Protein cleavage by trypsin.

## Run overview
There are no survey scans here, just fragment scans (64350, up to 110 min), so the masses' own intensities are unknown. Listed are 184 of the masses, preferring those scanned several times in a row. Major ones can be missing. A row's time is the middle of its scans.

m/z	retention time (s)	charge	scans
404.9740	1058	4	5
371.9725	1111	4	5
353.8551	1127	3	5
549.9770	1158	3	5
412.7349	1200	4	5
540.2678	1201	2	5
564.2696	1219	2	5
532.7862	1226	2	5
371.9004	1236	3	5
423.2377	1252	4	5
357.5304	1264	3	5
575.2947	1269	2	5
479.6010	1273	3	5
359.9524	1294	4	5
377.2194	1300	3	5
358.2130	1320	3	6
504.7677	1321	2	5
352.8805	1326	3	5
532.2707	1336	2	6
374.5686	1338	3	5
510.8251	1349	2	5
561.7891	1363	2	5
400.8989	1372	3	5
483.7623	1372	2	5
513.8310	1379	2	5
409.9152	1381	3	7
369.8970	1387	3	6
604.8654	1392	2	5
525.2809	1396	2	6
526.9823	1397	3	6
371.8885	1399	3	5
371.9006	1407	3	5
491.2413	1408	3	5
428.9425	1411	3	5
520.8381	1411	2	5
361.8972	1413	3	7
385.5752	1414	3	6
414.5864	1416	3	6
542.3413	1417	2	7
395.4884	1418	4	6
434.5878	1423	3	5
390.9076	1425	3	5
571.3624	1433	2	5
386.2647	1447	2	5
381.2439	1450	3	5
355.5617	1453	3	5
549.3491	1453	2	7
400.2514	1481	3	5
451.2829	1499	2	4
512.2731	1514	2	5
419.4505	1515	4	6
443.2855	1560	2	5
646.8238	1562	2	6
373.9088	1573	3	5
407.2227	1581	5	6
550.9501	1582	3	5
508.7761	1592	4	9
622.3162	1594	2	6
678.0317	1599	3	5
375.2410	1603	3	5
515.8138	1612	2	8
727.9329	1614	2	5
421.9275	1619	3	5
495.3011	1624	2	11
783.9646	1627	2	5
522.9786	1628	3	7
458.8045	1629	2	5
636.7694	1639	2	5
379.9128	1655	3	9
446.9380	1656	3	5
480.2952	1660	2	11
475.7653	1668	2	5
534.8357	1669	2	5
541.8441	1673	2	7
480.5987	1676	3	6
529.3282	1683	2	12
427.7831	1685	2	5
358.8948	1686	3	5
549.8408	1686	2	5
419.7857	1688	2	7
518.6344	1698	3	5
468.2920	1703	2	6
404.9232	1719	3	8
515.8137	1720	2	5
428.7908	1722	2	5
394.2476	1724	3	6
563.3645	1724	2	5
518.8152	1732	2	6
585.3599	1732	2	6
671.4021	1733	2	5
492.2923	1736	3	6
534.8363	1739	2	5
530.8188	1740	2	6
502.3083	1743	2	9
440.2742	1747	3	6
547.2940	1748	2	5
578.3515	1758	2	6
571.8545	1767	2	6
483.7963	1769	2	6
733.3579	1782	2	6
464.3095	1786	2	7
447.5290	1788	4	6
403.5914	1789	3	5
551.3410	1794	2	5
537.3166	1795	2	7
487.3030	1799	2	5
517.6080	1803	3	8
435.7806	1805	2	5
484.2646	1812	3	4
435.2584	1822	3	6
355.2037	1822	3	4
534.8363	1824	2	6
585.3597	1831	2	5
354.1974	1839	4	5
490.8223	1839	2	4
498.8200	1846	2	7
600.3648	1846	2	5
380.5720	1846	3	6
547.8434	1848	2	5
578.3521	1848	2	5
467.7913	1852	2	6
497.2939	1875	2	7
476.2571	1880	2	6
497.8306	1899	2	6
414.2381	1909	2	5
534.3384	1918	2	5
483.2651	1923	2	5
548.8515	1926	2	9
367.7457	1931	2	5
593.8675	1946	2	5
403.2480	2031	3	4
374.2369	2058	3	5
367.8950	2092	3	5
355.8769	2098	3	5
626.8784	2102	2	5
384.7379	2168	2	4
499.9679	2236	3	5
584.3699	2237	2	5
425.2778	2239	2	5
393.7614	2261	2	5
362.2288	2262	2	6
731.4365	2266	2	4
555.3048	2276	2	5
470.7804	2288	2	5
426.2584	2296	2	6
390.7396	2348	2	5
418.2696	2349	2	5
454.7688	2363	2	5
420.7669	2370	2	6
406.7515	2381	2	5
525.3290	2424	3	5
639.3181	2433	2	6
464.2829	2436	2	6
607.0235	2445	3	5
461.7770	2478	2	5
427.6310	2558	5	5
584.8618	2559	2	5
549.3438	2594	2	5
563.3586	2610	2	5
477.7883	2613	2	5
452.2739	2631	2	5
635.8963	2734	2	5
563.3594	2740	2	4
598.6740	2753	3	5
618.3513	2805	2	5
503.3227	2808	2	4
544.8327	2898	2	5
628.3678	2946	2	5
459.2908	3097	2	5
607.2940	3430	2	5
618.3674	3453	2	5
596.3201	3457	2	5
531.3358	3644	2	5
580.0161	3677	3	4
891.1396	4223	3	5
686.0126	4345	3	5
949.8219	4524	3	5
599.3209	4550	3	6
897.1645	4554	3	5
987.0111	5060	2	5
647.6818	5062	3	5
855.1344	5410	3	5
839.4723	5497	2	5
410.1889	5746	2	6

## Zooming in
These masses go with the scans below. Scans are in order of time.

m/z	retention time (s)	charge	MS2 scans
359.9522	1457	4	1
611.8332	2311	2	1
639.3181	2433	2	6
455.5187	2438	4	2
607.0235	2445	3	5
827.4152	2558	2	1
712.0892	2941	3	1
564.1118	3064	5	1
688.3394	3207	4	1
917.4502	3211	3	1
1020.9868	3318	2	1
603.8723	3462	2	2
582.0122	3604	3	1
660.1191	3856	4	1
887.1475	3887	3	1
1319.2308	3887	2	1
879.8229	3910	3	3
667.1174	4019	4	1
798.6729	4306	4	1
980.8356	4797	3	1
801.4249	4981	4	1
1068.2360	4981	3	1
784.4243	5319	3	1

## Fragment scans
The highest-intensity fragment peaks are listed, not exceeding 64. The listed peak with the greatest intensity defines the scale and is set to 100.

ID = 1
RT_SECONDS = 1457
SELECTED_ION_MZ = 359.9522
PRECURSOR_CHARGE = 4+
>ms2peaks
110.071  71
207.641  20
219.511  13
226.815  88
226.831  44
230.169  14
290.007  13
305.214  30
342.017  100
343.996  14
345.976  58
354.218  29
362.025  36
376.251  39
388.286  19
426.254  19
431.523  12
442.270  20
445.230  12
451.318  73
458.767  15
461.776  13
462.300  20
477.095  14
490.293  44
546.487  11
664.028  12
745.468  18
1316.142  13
Ranking: no confident match

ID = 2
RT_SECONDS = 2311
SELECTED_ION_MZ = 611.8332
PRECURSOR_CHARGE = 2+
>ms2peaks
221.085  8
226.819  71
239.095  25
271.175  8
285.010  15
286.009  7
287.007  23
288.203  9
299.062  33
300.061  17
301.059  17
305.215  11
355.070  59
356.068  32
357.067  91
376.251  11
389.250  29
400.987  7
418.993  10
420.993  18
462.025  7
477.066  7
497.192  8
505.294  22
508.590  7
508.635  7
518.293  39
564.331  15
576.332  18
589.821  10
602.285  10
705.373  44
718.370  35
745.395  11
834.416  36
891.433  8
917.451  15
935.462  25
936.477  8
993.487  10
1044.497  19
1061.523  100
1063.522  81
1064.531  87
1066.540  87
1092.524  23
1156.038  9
Ranking: {"(tmtpro)-AEAEETLR": "99%"}
Ions assigned: [(271.18, "y2-NH3"), (288.20, "y2"), (305.22, "whole tag"), (376.25, "b1"), (389.25, "y3"), (505.29, "b2"), (518.29, "y4"), (576.33, "b3"), (705.37, "b4"), (718.37, "y6"), (834.42, "b5"), (917.45, "b6-H2O"), (935.46, "b6")]

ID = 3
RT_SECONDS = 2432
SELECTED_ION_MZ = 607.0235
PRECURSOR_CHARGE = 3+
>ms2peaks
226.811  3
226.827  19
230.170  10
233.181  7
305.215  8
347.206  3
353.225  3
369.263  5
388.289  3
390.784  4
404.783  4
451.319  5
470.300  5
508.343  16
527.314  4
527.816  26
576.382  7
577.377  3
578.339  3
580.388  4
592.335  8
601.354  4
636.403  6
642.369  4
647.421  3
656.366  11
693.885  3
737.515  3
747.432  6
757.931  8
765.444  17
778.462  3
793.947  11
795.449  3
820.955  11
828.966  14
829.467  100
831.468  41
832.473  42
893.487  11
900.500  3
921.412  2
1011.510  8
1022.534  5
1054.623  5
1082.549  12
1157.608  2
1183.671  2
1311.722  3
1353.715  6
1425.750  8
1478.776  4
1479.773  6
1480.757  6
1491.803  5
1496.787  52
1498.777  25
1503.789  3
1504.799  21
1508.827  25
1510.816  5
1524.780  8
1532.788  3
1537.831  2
Ranking: {"(tmtpro)-K(tmtpro)AMDEQGK(tmtpro)": "99%"}
Ions assigned: [(305.22, "whole tag"), (369.26, "b1++"), (404.78, "b2++"), (451.32, "y1"), (470.30, "b3++"), (508.34, "y2"), (527.82, "b4++"), (592.34, "b5++"), (601.35, "prec-NH3+++"), (636.40, "y3"), (656.37, "b6++"), (737.52, "b1"), (747.43, "y4-H2O"), (765.44, "y4"), (1011.51, "y6"), (1054.62, "b4"), (1082.55, "y7"), (1183.67, "b5"), (1311.72, "b6")]

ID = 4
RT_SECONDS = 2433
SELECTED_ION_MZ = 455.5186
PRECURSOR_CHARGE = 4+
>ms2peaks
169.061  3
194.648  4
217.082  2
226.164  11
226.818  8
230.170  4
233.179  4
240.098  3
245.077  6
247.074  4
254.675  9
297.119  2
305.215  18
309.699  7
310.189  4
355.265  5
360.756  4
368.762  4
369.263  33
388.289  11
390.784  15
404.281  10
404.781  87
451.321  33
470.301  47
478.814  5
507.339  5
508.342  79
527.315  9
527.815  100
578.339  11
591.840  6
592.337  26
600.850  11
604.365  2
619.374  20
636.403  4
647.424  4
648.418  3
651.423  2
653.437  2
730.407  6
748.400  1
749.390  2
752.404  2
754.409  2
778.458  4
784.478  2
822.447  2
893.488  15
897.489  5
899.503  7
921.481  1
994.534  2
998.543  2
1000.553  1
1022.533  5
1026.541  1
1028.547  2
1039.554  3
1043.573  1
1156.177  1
Same neutral mass as scan 3, in a different charge state and at about the same time. The peaks in common include that scan's b1++, b2++, b3++, b4++, b5++, y1, y2 and y3.
Ranking: {"(tmtpro)-K(tmtpro)AMDEQGK(tmtpro)": "99%"}
Ions assigned: [(217.08, "int DE-CO"), (226.16, "y1++"), (245.08, "int DE"), (247.07, "int MD"), (254.68, "y2++"), (305.22, "whole tag"), (310.19, "y3-NH3++"), (369.26, "b1++"), (404.78, "b2++"), (451.32, "y1"), (470.30, "b3++"), (508.34, "y2"), (527.82, "b4++"), (592.34, "b5++"), (619.37, "y3-NH3"), (636.40, "y3")]

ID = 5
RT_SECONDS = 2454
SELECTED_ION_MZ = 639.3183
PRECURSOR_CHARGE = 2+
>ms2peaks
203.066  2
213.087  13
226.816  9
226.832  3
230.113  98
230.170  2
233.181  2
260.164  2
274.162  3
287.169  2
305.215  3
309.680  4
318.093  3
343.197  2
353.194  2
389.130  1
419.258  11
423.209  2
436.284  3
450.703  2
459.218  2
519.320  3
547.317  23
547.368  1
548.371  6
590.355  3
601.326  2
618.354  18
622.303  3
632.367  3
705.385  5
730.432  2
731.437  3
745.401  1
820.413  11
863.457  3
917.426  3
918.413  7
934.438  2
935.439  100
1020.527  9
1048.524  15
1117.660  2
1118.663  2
Ranking: {"(tmtpro)-NQASN(deam)DLPN": "99%"}
Ions assigned: [(203.07, "int SN(deam)"), (213.09, "y2-NH3"), (230.11, "y2"), (305.22, "whole tag"), (318.09, "int SN(deam)D"), (343.20, "y3"), (389.13, "int ASN(deam)D"), (419.26, "b1"), (519.32, "a2"), (547.32, "b2"), (590.36, "a3"), (601.33, "b3-NH3"), (618.35, "b3"), (705.39, "b4"), (820.41, "b5"), (917.43, "b6-H2O"), (918.41, "b6-NH3"), (935.44, "b6"), (1020.53, "a7"), (1048.52, "b7")]

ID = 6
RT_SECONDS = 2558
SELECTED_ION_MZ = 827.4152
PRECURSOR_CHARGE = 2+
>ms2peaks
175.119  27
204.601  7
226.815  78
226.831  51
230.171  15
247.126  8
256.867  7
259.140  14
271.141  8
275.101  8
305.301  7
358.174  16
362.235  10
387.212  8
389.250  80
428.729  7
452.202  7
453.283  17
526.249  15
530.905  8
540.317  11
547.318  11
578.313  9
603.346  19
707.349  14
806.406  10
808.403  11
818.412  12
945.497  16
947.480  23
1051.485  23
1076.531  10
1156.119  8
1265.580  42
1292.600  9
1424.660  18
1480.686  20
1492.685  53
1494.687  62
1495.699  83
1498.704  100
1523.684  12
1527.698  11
Ranking: {"(tmtpro)-GSEETNEVDLTR": "99%"}
Ions assigned: [(175.12, "y1"), (259.14, "y2-NH3"), (362.24, "b1"), (389.25, "y3"), (578.31, "b3"), (603.35, "y5"), (707.35, "b4"), (808.40, "b5"), (818.41, "prec-H2O++"), (947.48, "y8"), (1051.49, "b7"), (1076.53, "y9"), (1265.58, "b9"), (1292.60, "y11")]

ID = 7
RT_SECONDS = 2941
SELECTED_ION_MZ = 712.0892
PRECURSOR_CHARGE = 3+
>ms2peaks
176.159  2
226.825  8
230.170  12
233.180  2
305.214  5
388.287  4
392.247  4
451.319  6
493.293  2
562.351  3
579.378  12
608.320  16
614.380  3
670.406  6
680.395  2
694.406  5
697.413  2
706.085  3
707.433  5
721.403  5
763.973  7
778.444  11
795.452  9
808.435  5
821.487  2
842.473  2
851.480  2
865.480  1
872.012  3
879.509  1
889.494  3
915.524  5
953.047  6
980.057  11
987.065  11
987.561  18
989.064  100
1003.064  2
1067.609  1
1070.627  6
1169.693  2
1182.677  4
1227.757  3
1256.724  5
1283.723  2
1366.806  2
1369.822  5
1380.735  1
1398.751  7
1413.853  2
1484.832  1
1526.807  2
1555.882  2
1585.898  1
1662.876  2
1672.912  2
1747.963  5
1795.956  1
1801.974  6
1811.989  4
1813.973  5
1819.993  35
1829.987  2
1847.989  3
Ranking: {"(tmtpro)-STDISVK(tmtpro)TDQK(tmtpro)": "99%"}
Ions assigned: [(305.21, "whole tag"), (392.25, "b1"), (451.32, "y1"), (493.29, "b2"), (562.35, "y2-NH3"), (579.38, "y2"), (608.32, "b3"), (614.38, "y5++"), (670.41, "b7++"), (694.41, "y3"), (706.09, "prec-H2O+++"), (707.43, "y7++"), (721.40, "b4"), (763.97, "y8++"), (778.44, "b9++"), (795.45, "y4"), (808.44, "b5"), (821.49, "y9++"), (842.47, "b10++"), (872.01, "y10++"), (889.49, "b6-H2O"), (1227.76, "y5"), (1413.85, "y7"), (1555.88, "b9")]

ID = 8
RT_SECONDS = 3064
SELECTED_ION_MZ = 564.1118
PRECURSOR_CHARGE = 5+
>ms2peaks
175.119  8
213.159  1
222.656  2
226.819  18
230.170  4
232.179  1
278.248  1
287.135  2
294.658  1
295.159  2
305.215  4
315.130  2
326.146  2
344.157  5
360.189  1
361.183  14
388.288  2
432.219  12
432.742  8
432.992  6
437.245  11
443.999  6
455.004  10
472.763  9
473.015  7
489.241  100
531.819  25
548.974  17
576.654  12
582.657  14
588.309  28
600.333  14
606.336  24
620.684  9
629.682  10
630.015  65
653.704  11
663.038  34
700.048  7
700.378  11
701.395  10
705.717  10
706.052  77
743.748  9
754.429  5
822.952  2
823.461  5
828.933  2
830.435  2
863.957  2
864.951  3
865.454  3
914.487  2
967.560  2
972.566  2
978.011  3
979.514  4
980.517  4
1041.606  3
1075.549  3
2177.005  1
Ranking: {"(tmtpro)-YIQNHDK(tmtpro)HTAAVELVGAGER": "99%"}
Ions assigned: [(175.12, "y1"), (213.16, "int LV"), (287.14, "y2-NH3"), (294.66, "y6++"), (305.22, "whole tag"), (315.13, "int GAGE"), (344.16, "y3-NH3"), (361.18, "y3"), (432.22, "y4"), (489.24, "y5"), (548.97, "b8+++"), (582.66, "b9+++"), (588.31, "y6"), (606.34, "b10+++"), (630.02, "b11+++"), (663.04, "b12+++"), (701.40, "y7"), (706.05, "b13+++"), (743.75, "b14+++"), (754.43, "b7++"), (822.95, "b8++"), (823.46, "b4"), (830.44, "y8"), (1075.55, "b6")]

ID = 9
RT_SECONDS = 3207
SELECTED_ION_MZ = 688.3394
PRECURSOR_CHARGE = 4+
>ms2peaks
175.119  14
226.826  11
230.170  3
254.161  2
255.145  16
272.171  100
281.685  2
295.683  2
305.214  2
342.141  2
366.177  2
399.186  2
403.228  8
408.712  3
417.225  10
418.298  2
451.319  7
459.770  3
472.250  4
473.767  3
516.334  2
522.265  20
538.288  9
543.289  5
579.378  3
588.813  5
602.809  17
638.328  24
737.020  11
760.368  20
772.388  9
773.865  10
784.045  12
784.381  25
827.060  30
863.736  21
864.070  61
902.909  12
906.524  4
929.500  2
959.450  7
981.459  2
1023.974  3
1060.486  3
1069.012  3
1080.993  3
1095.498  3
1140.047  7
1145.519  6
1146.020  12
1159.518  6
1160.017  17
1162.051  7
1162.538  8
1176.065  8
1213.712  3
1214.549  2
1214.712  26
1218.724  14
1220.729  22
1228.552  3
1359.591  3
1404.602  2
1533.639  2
Ranking: {"(tmtpro)-RENELEEAVMSDRDTGAAAEPR": "99%"}
Ions assigned: [(175.12, "y1"), (254.16, "y2-H2O"), (255.15, "y2-NH3"), (272.17, "y2"), (295.68, "b2++"), (305.21, "whole tag"), (408.71, "b4-NH3++"), (417.23, "b4++"), (472.25, "y4"), (473.77, "b5++"), (522.27, "y10++"), (538.29, "b6++"), (543.29, "y5"), (602.81, "b7++"), (638.33, "b8++"), (760.37, "b18+++"), (772.39, "y8"), (773.87, "y15++"), (784.05, "b19+++"), (784.38, "b19+++ M+1"), (827.06, "b20+++"), (902.91, "y17++"), (929.50, "b5-NH3"), (959.45, "y18++"), (981.46, "b14-NH3++"), (1023.97, "y19++"), (1069.01, "b16++"), (1080.99, "y20++"), (1140.05, "b18++"), (1145.52, "y21++"), (1146.02, "y21++ M+1"), (1228.55, "y12-NH3"), (1359.59, "y13-NH3")]

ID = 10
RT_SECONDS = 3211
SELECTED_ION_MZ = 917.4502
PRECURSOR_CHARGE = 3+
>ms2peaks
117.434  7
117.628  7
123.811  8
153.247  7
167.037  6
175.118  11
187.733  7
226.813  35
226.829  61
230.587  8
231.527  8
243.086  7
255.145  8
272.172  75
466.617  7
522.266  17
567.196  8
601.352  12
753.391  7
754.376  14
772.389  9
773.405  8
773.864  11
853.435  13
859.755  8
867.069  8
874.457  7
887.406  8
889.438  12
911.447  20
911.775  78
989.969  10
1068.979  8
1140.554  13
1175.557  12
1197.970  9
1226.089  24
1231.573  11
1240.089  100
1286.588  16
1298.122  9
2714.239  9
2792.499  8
The same neutral mass as scan 9, at another charge and at about the same time. Recurring here: scan 9's y1, y2, y8, y10++ and y15++.
Ranking: {"(tmtpro)-RENELEEAVMSDRDTGAAAEPR": "90%"}
Ions assigned: [(175.12, "y1"), (255.15, "y2-NH3"), (272.17, "y2"), (522.27, "y10++"), (753.39, "b10++"), (754.38, "y8-H2O"), (772.39, "y8"), (773.86, "y15++"), (887.41, "y9"), (911.45, "prec-H2O+++"), (911.78, "prec-NH3+++"), (989.97, "b14++"), (1140.55, "y11-H2O"), (1175.56, "b19++"), (1231.57, "b20-NH3++"), (1240.09, "b20++")]

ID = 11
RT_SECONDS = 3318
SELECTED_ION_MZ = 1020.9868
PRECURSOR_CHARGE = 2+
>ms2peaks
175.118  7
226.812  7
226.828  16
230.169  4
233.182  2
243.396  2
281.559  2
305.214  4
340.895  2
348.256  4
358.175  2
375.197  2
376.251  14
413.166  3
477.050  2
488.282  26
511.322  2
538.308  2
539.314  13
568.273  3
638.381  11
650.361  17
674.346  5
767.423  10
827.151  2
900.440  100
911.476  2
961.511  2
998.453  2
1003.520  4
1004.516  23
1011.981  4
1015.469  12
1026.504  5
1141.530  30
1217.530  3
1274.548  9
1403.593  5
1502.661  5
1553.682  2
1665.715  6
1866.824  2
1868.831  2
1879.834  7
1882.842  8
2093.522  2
Ranking: {"(tmtpro)-AYVEGSDDPEADLAER": "99%"}
Ions assigned: [(175.12, "y1"), (305.21, "whole tag"), (348.26, "a1"), (358.18, "y3-NH3"), (375.20, "y3"), (376.25, "b1"), (413.17, "int DPEA"), (488.28, "y4"), (511.32, "a2"), (539.31, "b2"), (638.38, "b3"), (674.35, "y6"), (767.42, "b4"), (900.44, "y8"), (911.48, "b6"), (1011.98, "prec-H2O++"), (1015.47, "y9"), (1026.50, "b7"), (1141.53, "b8"), (1217.53, "y11"), (1274.55, "y12"), (1403.59, "y13"), (1502.66, "y14"), (1553.68, "b12"), (1665.72, "y15")]

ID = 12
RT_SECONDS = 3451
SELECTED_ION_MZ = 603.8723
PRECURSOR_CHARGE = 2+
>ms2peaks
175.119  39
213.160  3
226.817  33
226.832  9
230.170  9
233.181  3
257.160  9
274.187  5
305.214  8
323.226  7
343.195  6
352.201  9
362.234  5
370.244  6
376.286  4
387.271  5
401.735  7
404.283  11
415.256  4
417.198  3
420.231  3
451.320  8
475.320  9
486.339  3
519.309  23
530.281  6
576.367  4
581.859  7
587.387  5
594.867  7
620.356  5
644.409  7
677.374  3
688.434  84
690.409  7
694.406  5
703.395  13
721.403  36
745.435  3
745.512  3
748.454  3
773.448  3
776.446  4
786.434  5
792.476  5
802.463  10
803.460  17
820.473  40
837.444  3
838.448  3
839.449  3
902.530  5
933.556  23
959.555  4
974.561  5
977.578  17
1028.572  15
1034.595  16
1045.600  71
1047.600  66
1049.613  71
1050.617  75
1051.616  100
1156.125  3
Ranking: {"(tmtpro)-VDTTVLVR": "99%"}
Ions assigned: [(175.12, "y1"), (257.16, "y2-NH3"), (274.19, "y2"), (305.21, "whole tag"), (370.24, "y3-NH3"), (376.29, "a1"), (387.27, "y3"), (404.28, "b1"), (415.26, "int TTVL"), (417.20, "int DTTV"), (486.34, "y4"), (519.31, "b2"), (587.39, "y5"), (594.87, "prec-H2O++"), (620.36, "b3"), (688.43, "y6"), (703.40, "b4-H2O"), (721.40, "b4"), (786.43, "y7-NH3"), (792.48, "a5"), (802.46, "b5-H2O"), (803.46, "y7"), (820.47, "b5"), (933.56, "b6")]

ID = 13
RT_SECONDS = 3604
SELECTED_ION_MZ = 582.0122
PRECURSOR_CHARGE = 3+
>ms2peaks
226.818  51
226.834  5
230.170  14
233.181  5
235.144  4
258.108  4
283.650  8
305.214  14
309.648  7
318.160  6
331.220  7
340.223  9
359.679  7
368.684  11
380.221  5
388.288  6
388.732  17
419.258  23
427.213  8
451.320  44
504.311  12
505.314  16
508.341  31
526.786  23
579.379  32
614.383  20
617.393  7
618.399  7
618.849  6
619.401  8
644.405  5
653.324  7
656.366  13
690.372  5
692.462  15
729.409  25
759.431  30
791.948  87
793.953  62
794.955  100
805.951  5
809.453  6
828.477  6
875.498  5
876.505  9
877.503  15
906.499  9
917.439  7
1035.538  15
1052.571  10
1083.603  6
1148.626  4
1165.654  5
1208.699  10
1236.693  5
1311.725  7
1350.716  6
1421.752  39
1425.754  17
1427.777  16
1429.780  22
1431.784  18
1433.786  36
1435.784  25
Ranking: {"(tmtpro)-TVRDFELAGK(tmtpro)": "99%"}
Ions assigned: [(305.21, "whole tag"), (331.22, "b3++"), (380.22, "b4-NH3++"), (388.73, "b4++"), (451.32, "y1"), (508.34, "y2"), (526.79, "b6++"), (579.38, "y3"), (618.85, "b8++"), (644.41, "b3-NH3"), (692.46, "y4"), (759.43, "b4-NH3"), (906.50, "b5-NH3"), (1035.54, "b6-NH3"), (1052.57, "b6"), (1083.60, "y7"), (1148.63, "b7-NH3"), (1165.65, "b7"), (1208.70, "a8"), (1236.69, "b8")]
Likely interfering peptide: (tmtpro)-NM(ox)STYVDYK(tmtpro)/3 at m/z 582.31, with y2 614.38, b3 653.32, y3 729.41, y4 828.48, b5 917.44

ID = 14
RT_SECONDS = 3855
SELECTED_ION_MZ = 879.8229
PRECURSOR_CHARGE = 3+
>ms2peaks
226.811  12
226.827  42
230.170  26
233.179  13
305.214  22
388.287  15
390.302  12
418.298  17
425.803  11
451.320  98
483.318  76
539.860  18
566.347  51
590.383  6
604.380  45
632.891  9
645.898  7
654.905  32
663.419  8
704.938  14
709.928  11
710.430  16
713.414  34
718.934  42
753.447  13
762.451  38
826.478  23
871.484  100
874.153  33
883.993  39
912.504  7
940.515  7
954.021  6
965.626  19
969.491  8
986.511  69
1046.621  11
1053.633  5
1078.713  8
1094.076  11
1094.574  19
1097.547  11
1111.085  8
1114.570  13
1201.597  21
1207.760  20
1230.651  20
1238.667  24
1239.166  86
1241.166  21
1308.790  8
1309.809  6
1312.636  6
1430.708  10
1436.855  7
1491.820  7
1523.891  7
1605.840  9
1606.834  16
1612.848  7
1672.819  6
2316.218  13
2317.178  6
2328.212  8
Ranking: {"(tmtpro)-LK(tmtpro)DLETQSQDGTFDK(tmtpro)": "99%"}
Ions assigned: [(305.21, "whole tag"), (390.30, "a1"), (418.30, "b1"), (425.80, "b2++"), (451.32, "y1"), (483.32, "b3++"), (539.86, "b4++"), (566.35, "y2"), (604.38, "b5++"), (645.90, "b6-H2O++"), (654.91, "b6++"), (709.93, "b7-H2O++"), (710.43, "b7-H2O++ M+1"), (713.41, "y3"), (718.93, "b7++"), (753.45, "b8-H2O++"), (762.45, "b8++"), (826.48, "b9++"), (871.48, "y5"), (874.15, "prec-NH3+++"), (883.99, "b10++"), (912.50, "b11++"), (954.02, "b12-H2O++"), (965.63, "b3"), (969.49, "y6-NH3"), (986.51, "y6"), (1078.71, "b4"), (1094.08, "b14++"), (1094.57, "b14++ M+1"), (1097.55, "y7-NH3"), (1114.57, "y7"), (1201.60, "y8"), (1207.76, "b5"), (1308.79, "b6"), (1312.64, "y9-NH3"), (1430.71, "y10"), (1436.86, "b7"), (1523.89, "b8")]

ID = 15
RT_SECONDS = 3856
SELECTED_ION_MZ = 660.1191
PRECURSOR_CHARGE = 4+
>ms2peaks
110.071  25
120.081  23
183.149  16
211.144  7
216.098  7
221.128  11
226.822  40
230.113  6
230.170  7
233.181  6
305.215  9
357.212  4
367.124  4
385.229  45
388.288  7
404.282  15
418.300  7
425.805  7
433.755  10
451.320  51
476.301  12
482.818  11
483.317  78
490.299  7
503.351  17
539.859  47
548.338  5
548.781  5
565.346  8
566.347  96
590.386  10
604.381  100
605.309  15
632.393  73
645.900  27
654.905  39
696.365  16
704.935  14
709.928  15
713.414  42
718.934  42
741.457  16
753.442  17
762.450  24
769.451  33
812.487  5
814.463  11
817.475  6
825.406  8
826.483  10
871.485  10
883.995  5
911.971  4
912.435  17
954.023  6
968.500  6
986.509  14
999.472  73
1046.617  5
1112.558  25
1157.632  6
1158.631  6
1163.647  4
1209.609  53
The same neutral mass as scan 14, in a different charge state and at about the same time. Recurring here: scan 14's b8++, b9++, b10++, y1, y2, y3, y5 and y6.
Ranking: {"(tmtpro)-LK(tmtpro)DLETQSQDGTFDK(tmtpro)": "99%"}
Ions assigned: [(120.08, "immonium F"), (216.10, "int QS"), (230.11, "int TQ"), (305.22, "whole tag"), (357.21, "y3++"), (418.30, "b1"), (425.81, "b2++"), (451.32, "y1"), (483.32, "b3++"), (539.86, "b4++"), (548.34, "y2-H2O"), (548.78, "y7-H2O++"), (566.35, "y2"), (604.38, "b5++"), (645.90, "b6-H2O++"), (654.91, "b6++"), (709.93, "b7-H2O++"), (713.41, "y3"), (718.93, "b7++"), (753.44, "b8-H2O++"), (762.45, "b8++"), (814.46, "y4"), (817.48, "b9-H2O++"), (826.48, "b9++"), (871.49, "y5"), (884.00, "b10++"), (954.02, "b12-H2O++"), (968.50, "y6-H2O"), (986.51, "y6")]
Likely interfering peptide: (tmtpro)-VVEHPLSSESLFSSR/3 at m/z 660.02, with b2 503.35, b3 632.39, y6 696.37, b4 769.45, y7 825.41, y9 999.47, y10 1112.56, y11 1209.61

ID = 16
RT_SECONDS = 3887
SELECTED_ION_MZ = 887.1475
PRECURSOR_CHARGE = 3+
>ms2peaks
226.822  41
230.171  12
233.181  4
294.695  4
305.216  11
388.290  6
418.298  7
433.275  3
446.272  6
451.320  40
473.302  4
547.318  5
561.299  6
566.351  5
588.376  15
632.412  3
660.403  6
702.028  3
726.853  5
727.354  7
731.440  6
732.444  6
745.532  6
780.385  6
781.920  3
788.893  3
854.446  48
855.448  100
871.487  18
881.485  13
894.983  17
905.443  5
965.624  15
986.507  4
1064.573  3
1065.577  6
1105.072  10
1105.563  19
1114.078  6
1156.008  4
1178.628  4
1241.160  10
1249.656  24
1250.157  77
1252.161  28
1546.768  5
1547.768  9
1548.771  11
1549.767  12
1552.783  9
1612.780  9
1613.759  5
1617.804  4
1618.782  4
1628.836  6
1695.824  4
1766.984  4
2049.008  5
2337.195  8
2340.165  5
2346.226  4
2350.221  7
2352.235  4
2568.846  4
Against scan 15, the neutral mass is about 21.97 Da heavier. Recurring here: that scan's b1, y1, y2 and y5. Shifted by that mass, divided by the ion's charge: that scan's b10++ to 894.98.
Ranking: {"(tmtpro)-LK(tmtpro)DLETQSQDGTFDK(tmtpro), carrying a sodium ion in place of a proton (+21.982 Da) at an undetermined site": "90%"}
Ions assigned: [(305.22, "whole tag"), (418.30, "b1"), (451.32, "y1"), (566.35, "y2"), (726.85, "y10++"), (727.35, "y10++ M+1"), (854.45, "y5-NH3"), (871.49, "y5"), (881.49, "prec-NH3+++"), (894.98, "b10++"), (905.44, "y13++"), (965.62, "b3"), (1105.07, "b14++")]

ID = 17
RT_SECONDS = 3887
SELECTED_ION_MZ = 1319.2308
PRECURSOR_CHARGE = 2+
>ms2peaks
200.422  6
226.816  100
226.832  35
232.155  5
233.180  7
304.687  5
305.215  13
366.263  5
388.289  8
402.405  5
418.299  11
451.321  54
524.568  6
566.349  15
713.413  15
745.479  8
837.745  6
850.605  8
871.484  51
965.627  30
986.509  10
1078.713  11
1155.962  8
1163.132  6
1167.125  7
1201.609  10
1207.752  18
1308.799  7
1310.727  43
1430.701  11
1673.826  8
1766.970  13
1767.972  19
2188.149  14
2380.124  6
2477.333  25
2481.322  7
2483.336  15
The same neutral mass as scan 14, at another charge. Recurring here: scan 14's b6, y1, y2, y3, y5, y6, y8 and y10.
Ranking: {"(tmtpro)-LK(tmtpro)DLETQSQDGTFDK(tmtpro)": "99%"}
Ions assigned: [(305.22, "whole tag"), (418.30, "b1"), (451.32, "y1"), (566.35, "y2"), (713.41, "y3"), (850.61, "b2"), (871.48, "y5"), (965.63, "b3"), (986.51, "y6"), (1078.71, "b4"), (1201.61, "y8"), (1207.75, "b5"), (1308.80, "b6"), (1310.73, "prec-NH3++"), (1430.70, "y10"), (1766.97, "b10"), (1767.97, "b10 M+1")]

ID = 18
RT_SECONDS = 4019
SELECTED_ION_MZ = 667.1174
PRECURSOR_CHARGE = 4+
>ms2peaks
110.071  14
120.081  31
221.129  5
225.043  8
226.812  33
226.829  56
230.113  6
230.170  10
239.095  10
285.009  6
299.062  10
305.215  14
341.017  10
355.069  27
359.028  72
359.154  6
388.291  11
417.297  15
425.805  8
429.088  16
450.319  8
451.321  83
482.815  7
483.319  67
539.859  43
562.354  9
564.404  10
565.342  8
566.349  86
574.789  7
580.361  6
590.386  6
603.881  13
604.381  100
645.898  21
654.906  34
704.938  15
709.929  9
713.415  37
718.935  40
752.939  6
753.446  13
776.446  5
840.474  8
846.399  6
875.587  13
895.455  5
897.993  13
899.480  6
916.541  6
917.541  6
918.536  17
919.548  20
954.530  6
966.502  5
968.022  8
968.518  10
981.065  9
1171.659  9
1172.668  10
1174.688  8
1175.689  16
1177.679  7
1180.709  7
Against scan 15, the neutral mass is about 27.99 Da heavier. The peaks in common include that scan's b3++, b4++, b5++, b6++, b7++, y1, y2 and y3. Moved by the same mass, divided by the ion's charge: scan 15's b8++ to 776.45, b9++ to 840.47, b10++ to 897.99.
Ranking: {"(tmtpro)-LK(tmtpro)DLETQS(fo)QDGTFDK(tmtpro)": "85%"}
Ions assigned: [(120.08, "immonium F"), (230.11, "int TQ"), (305.22, "whole tag"), (359.15, "int ETQ"), (425.81, "b2++"), (451.32, "y1"), (483.32, "b3++"), (539.86, "b4++"), (566.35, "y2"), (604.38, "b5++"), (645.90, "b6-H2O++"), (654.91, "b6++"), (709.93, "b7-H2O++"), (713.42, "y3"), (718.94, "b7++"), (776.45, "b8++"), (840.47, "b9++"), (897.99, "b10++"), (968.02, "b12-H2O++"), (968.52, "b12-H2O++ M+1")]

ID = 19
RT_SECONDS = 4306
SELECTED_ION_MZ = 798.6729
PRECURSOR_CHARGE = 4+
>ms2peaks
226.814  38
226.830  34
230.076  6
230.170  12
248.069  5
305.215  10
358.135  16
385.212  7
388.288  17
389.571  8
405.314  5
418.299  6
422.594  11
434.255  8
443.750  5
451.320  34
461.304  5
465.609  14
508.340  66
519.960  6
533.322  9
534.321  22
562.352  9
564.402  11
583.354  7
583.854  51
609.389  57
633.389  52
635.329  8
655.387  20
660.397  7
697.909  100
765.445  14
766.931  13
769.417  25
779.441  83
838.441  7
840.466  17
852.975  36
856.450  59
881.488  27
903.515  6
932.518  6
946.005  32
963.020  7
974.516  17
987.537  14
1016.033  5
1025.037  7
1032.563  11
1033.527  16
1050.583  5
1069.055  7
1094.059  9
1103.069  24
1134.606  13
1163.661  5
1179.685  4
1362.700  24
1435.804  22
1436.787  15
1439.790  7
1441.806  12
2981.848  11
Ranking: {"(tmtpro)-GGTDK(tmtpro)VVEYFGEGTSSISC(cam)TGK(tmtpro)": "99%"}
Ions assigned: [(248.07, "int SC(cam)"), (305.22, "whole tag"), (385.21, "y4++"), (451.32, "y1"), (508.34, "y2"), (534.32, "b5++"), (583.85, "b6++"), (609.39, "y3"), (633.39, "b7++"), (635.33, "b4"), (697.91, "b8++"), (769.42, "y4"), (779.44, "b9++"), (838.44, "y5-H2O"), (852.98, "b10++"), (856.45, "y5"), (881.49, "b11++"), (946.01, "b12++"), (974.52, "b13++"), (1016.03, "b14-H2O++"), (1025.04, "b14++"), (1103.07, "b16-H2O++")]

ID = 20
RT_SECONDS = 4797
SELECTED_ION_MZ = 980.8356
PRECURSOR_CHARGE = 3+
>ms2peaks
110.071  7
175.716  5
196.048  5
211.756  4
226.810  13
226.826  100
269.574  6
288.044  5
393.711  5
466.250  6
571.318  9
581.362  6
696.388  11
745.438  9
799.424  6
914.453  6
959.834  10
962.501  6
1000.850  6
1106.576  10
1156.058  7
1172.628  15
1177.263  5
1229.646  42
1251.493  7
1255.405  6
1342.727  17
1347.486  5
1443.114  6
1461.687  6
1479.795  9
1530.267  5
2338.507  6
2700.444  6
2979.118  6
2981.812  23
Ranking: {"(tmtpro)-YLDM(ox)AQQYQHLGPLYEVPEGLR": "90%"}
Ions assigned: [(110.07, "immonium H"), (571.32, "y5"), (581.36, "b2"), (696.39, "b3"), (799.42, "y7"), (914.45, "b5"), (962.50, "y8"), (1106.58, "b7-CH4SO"), (1172.63, "y10"), (1229.65, "y11"), (1342.73, "y12"), (1461.69, "b9"), (1479.80, "y13")]

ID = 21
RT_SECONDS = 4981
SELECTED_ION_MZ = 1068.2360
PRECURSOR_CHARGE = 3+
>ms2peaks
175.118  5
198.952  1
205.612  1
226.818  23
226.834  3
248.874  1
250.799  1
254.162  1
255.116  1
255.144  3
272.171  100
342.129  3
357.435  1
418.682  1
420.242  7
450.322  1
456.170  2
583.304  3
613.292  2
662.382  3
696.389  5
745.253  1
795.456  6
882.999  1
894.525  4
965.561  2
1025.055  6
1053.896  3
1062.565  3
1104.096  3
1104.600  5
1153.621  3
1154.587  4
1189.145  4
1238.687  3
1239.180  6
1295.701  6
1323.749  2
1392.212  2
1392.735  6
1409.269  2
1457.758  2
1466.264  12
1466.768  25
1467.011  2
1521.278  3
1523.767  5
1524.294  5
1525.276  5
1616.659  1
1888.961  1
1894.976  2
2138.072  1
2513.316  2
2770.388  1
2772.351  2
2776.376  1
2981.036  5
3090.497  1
Ranking: {"(tmtpro)-DYLVVATTRPETLLGDTGVAVNPEDPR": "99%"}
Ions assigned: [(175.12, "y1"), (254.16, "y2-H2O"), (255.14, "y2-NH3"), (272.17, "y2"), (342.13, "int PED"), (420.24, "b1"), (456.17, "int NPED"), (583.30, "b2"), (613.29, "y5"), (662.38, "b9++"), (696.39, "b3"), (795.46, "b4"), (894.53, "b5"), (965.56, "b6"), (1025.06, "b16++"), (1062.57, "prec-NH3+++"), (1104.10, "b18++"), (1104.60, "b18++ M+1"), (1153.62, "b19++"), (1154.59, "y11"), (1189.15, "b20++"), (1238.69, "b21++"), (1239.18, "b21++ M+1"), (1295.70, "b22++"), (1323.75, "b9"), (1457.76, "b25-NH3++"), (1466.26, "b25++"), (1466.77, "b25++ M+1")]

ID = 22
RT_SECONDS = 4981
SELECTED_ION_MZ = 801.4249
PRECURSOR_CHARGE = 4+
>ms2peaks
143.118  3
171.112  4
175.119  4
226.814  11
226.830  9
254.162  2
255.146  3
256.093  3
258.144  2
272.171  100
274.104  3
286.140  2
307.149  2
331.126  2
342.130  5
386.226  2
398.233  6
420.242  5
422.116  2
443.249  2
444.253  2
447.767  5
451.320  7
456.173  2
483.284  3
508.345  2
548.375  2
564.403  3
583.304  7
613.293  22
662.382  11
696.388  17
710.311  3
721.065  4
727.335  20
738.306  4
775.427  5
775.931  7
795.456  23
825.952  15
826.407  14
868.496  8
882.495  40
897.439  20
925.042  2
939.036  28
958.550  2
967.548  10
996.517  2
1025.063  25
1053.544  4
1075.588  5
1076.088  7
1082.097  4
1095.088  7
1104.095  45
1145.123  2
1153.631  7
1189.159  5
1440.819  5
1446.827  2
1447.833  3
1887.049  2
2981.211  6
The same neutral mass as scan 21, in a different charge state and at about the same time. Recurring here: scan 21's b9++, b16++, b18++, b19++, b20++, y1, y2 and y5.
Ranking: {"(tmtpro)-DYLVVATTRPETLLGDTGVAVNPEDPR": "99%"}
Ions assigned: [(143.12, "int VA-CO"), (171.11, "int VA"), (175.12, "y1"), (254.16, "y2-H2O"), (255.15, "y2-NH3"), (256.09, "int GDT-H2O"), (258.14, "int TGV"), (272.17, "y2"), (274.10, "int GDT"), (286.14, "int LGD"), (307.15, "y5++"), (331.13, "int GDTG"), (342.13, "int PED"), (420.24, "b1"), (456.17, "int NPED"), (583.30, "b2"), (613.29, "y5"), (662.38, "b9++"), (696.39, "b3"), (710.31, "y6-NH3"), (727.34, "y6"), (775.43, "b11++"), (775.93, "b11++ M+1"), (795.46, "b4"), (825.95, "b12++"), (826.41, "y7"), (882.50, "b13++"), (897.44, "y8"), (939.04, "b14++"), (958.55, "b15-H2O++"), (967.55, "b15++"), (996.52, "y9"), (1025.06, "b16++"), (1075.59, "b17++"), (1076.09, "b17++ M+1"), (1095.09, "b18-H2O++"), (1104.10, "b18++"), (1145.12, "b19-NH3++"), (1153.63, "b19++"), (1189.16, "b20++")]

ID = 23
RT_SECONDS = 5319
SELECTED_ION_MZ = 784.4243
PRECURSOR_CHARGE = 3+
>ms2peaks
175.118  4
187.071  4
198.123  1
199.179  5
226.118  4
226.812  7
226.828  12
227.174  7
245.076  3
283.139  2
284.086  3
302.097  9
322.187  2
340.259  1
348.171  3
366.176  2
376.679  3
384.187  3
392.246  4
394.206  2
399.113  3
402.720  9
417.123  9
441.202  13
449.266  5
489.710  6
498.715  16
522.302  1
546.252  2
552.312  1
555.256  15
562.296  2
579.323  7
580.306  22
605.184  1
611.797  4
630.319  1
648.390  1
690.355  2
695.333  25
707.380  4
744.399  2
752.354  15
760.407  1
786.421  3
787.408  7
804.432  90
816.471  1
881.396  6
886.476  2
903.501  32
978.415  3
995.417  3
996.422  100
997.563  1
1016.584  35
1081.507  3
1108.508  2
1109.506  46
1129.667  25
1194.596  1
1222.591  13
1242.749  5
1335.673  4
Ranking: {"(tmtpro)-SGMDGEDLILIVPQGTVFR": "99%"}
Ions assigned: [(175.12, "y1"), (187.07, "int GE"), (198.12, "int PQ-CO"), (199.18, "int LI-CO"), (226.12, "int PQ"), (227.17, "int LI"), (245.08, "int ED"), (283.14, "int PQG"), (284.09, "int DGE-H2O"), (302.10, "int DGE"), (322.19, "y2"), (340.26, "int LIL"), (384.19, "int PQGT"), (392.25, "b1"), (394.21, "y7-NH3++"), (402.72, "y7++"), (417.12, "int DGED"), (449.27, "b2"), (522.30, "y4"), (552.31, "a3"), (562.30, "b3-H2O"), (579.32, "y5"), (580.31, "b3"), (630.32, "int PQGTVF"), (690.36, "y6-NH3"), (695.33, "b4"), (707.38, "y6"), (752.35, "b5"), (786.42, "y7-H2O"), (787.41, "y7-NH3"), (804.43, "y7"), (881.40, "b6"), (886.48, "y16++"), (903.50, "y8"), (978.42, "b7-H2O"), (996.42, "b7"), (1016.58, "y9"), (1081.51, "a8"), (1109.51, "b8"), (1129.67, "y10"), (1194.60, "a9"), (1222.59, "b9"), (1242.75, "y11"), (1335.67, "b10")]

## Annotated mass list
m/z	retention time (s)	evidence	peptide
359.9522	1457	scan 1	unassigned
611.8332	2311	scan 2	(tmtpro)-AEAEETLR
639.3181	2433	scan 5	(tmtpro)-NQASN(deam)DLPN
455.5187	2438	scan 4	(tmtpro)-K(tmtpro)AMDEQGK(tmtpro)
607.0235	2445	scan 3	(tmtpro)-K(tmtpro)AMDEQGK(tmtpro)
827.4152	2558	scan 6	(tmtpro)-GSEETNEVDLTR
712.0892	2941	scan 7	(tmtpro)-STDISVK(tmtpro)TDQK(tmtpro)
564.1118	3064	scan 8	(tmtpro)-YIQNHDK(tmtpro)HTAAVELVGAGER
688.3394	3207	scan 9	(tmtpro)-RENELEEAVMSDRDTGAAAEPR
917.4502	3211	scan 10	(tmtpro)-RENELEEAVMSDRDTGAAAEPR
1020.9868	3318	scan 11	(tmtpro)-AYVEGSDDPEADLAER
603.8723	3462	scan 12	(tmtpro)-VDTTVLVR
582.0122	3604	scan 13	(tmtpro)-TVRDFELAGK(tmtpro)
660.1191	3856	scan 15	(tmtpro)-LK(tmtpro)DLETQSQDGTFDK(tmtpro)
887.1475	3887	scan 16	(tmtpro)-LK(tmtpro)DLETQSQDGTFDK(tmtpro) with a sodium ion in place of a proton (+21.982 Da) (unlocalised)
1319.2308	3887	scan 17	(tmtpro)-LK(tmtpro)DLETQSQDGTFDK(tmtpro)
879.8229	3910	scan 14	(tmtpro)-LK(tmtpro)DLETQSQDGTFDK(tmtpro)
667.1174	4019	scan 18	(tmtpro)-LK(tmtpro)DLETQS(fo)QDGTFDK(tmtpro)
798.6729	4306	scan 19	(tmtpro)-GGTDK(tmtpro)VVEYFGEGTSSISC(cam)TGK(tmtpro)
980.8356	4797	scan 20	(tmtpro)-YLDM(ox)AQQYQHLGPLYEVPEGLR
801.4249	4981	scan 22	(tmtpro)-DYLVVATTRPETLLGDTGVAVNPEDPR
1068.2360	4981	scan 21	(tmtpro)-DYLVVATTRPETLLGDTGVAVNPEDPR
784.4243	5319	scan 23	(tmtpro)-SGMDGEDLILIVPQGTVFR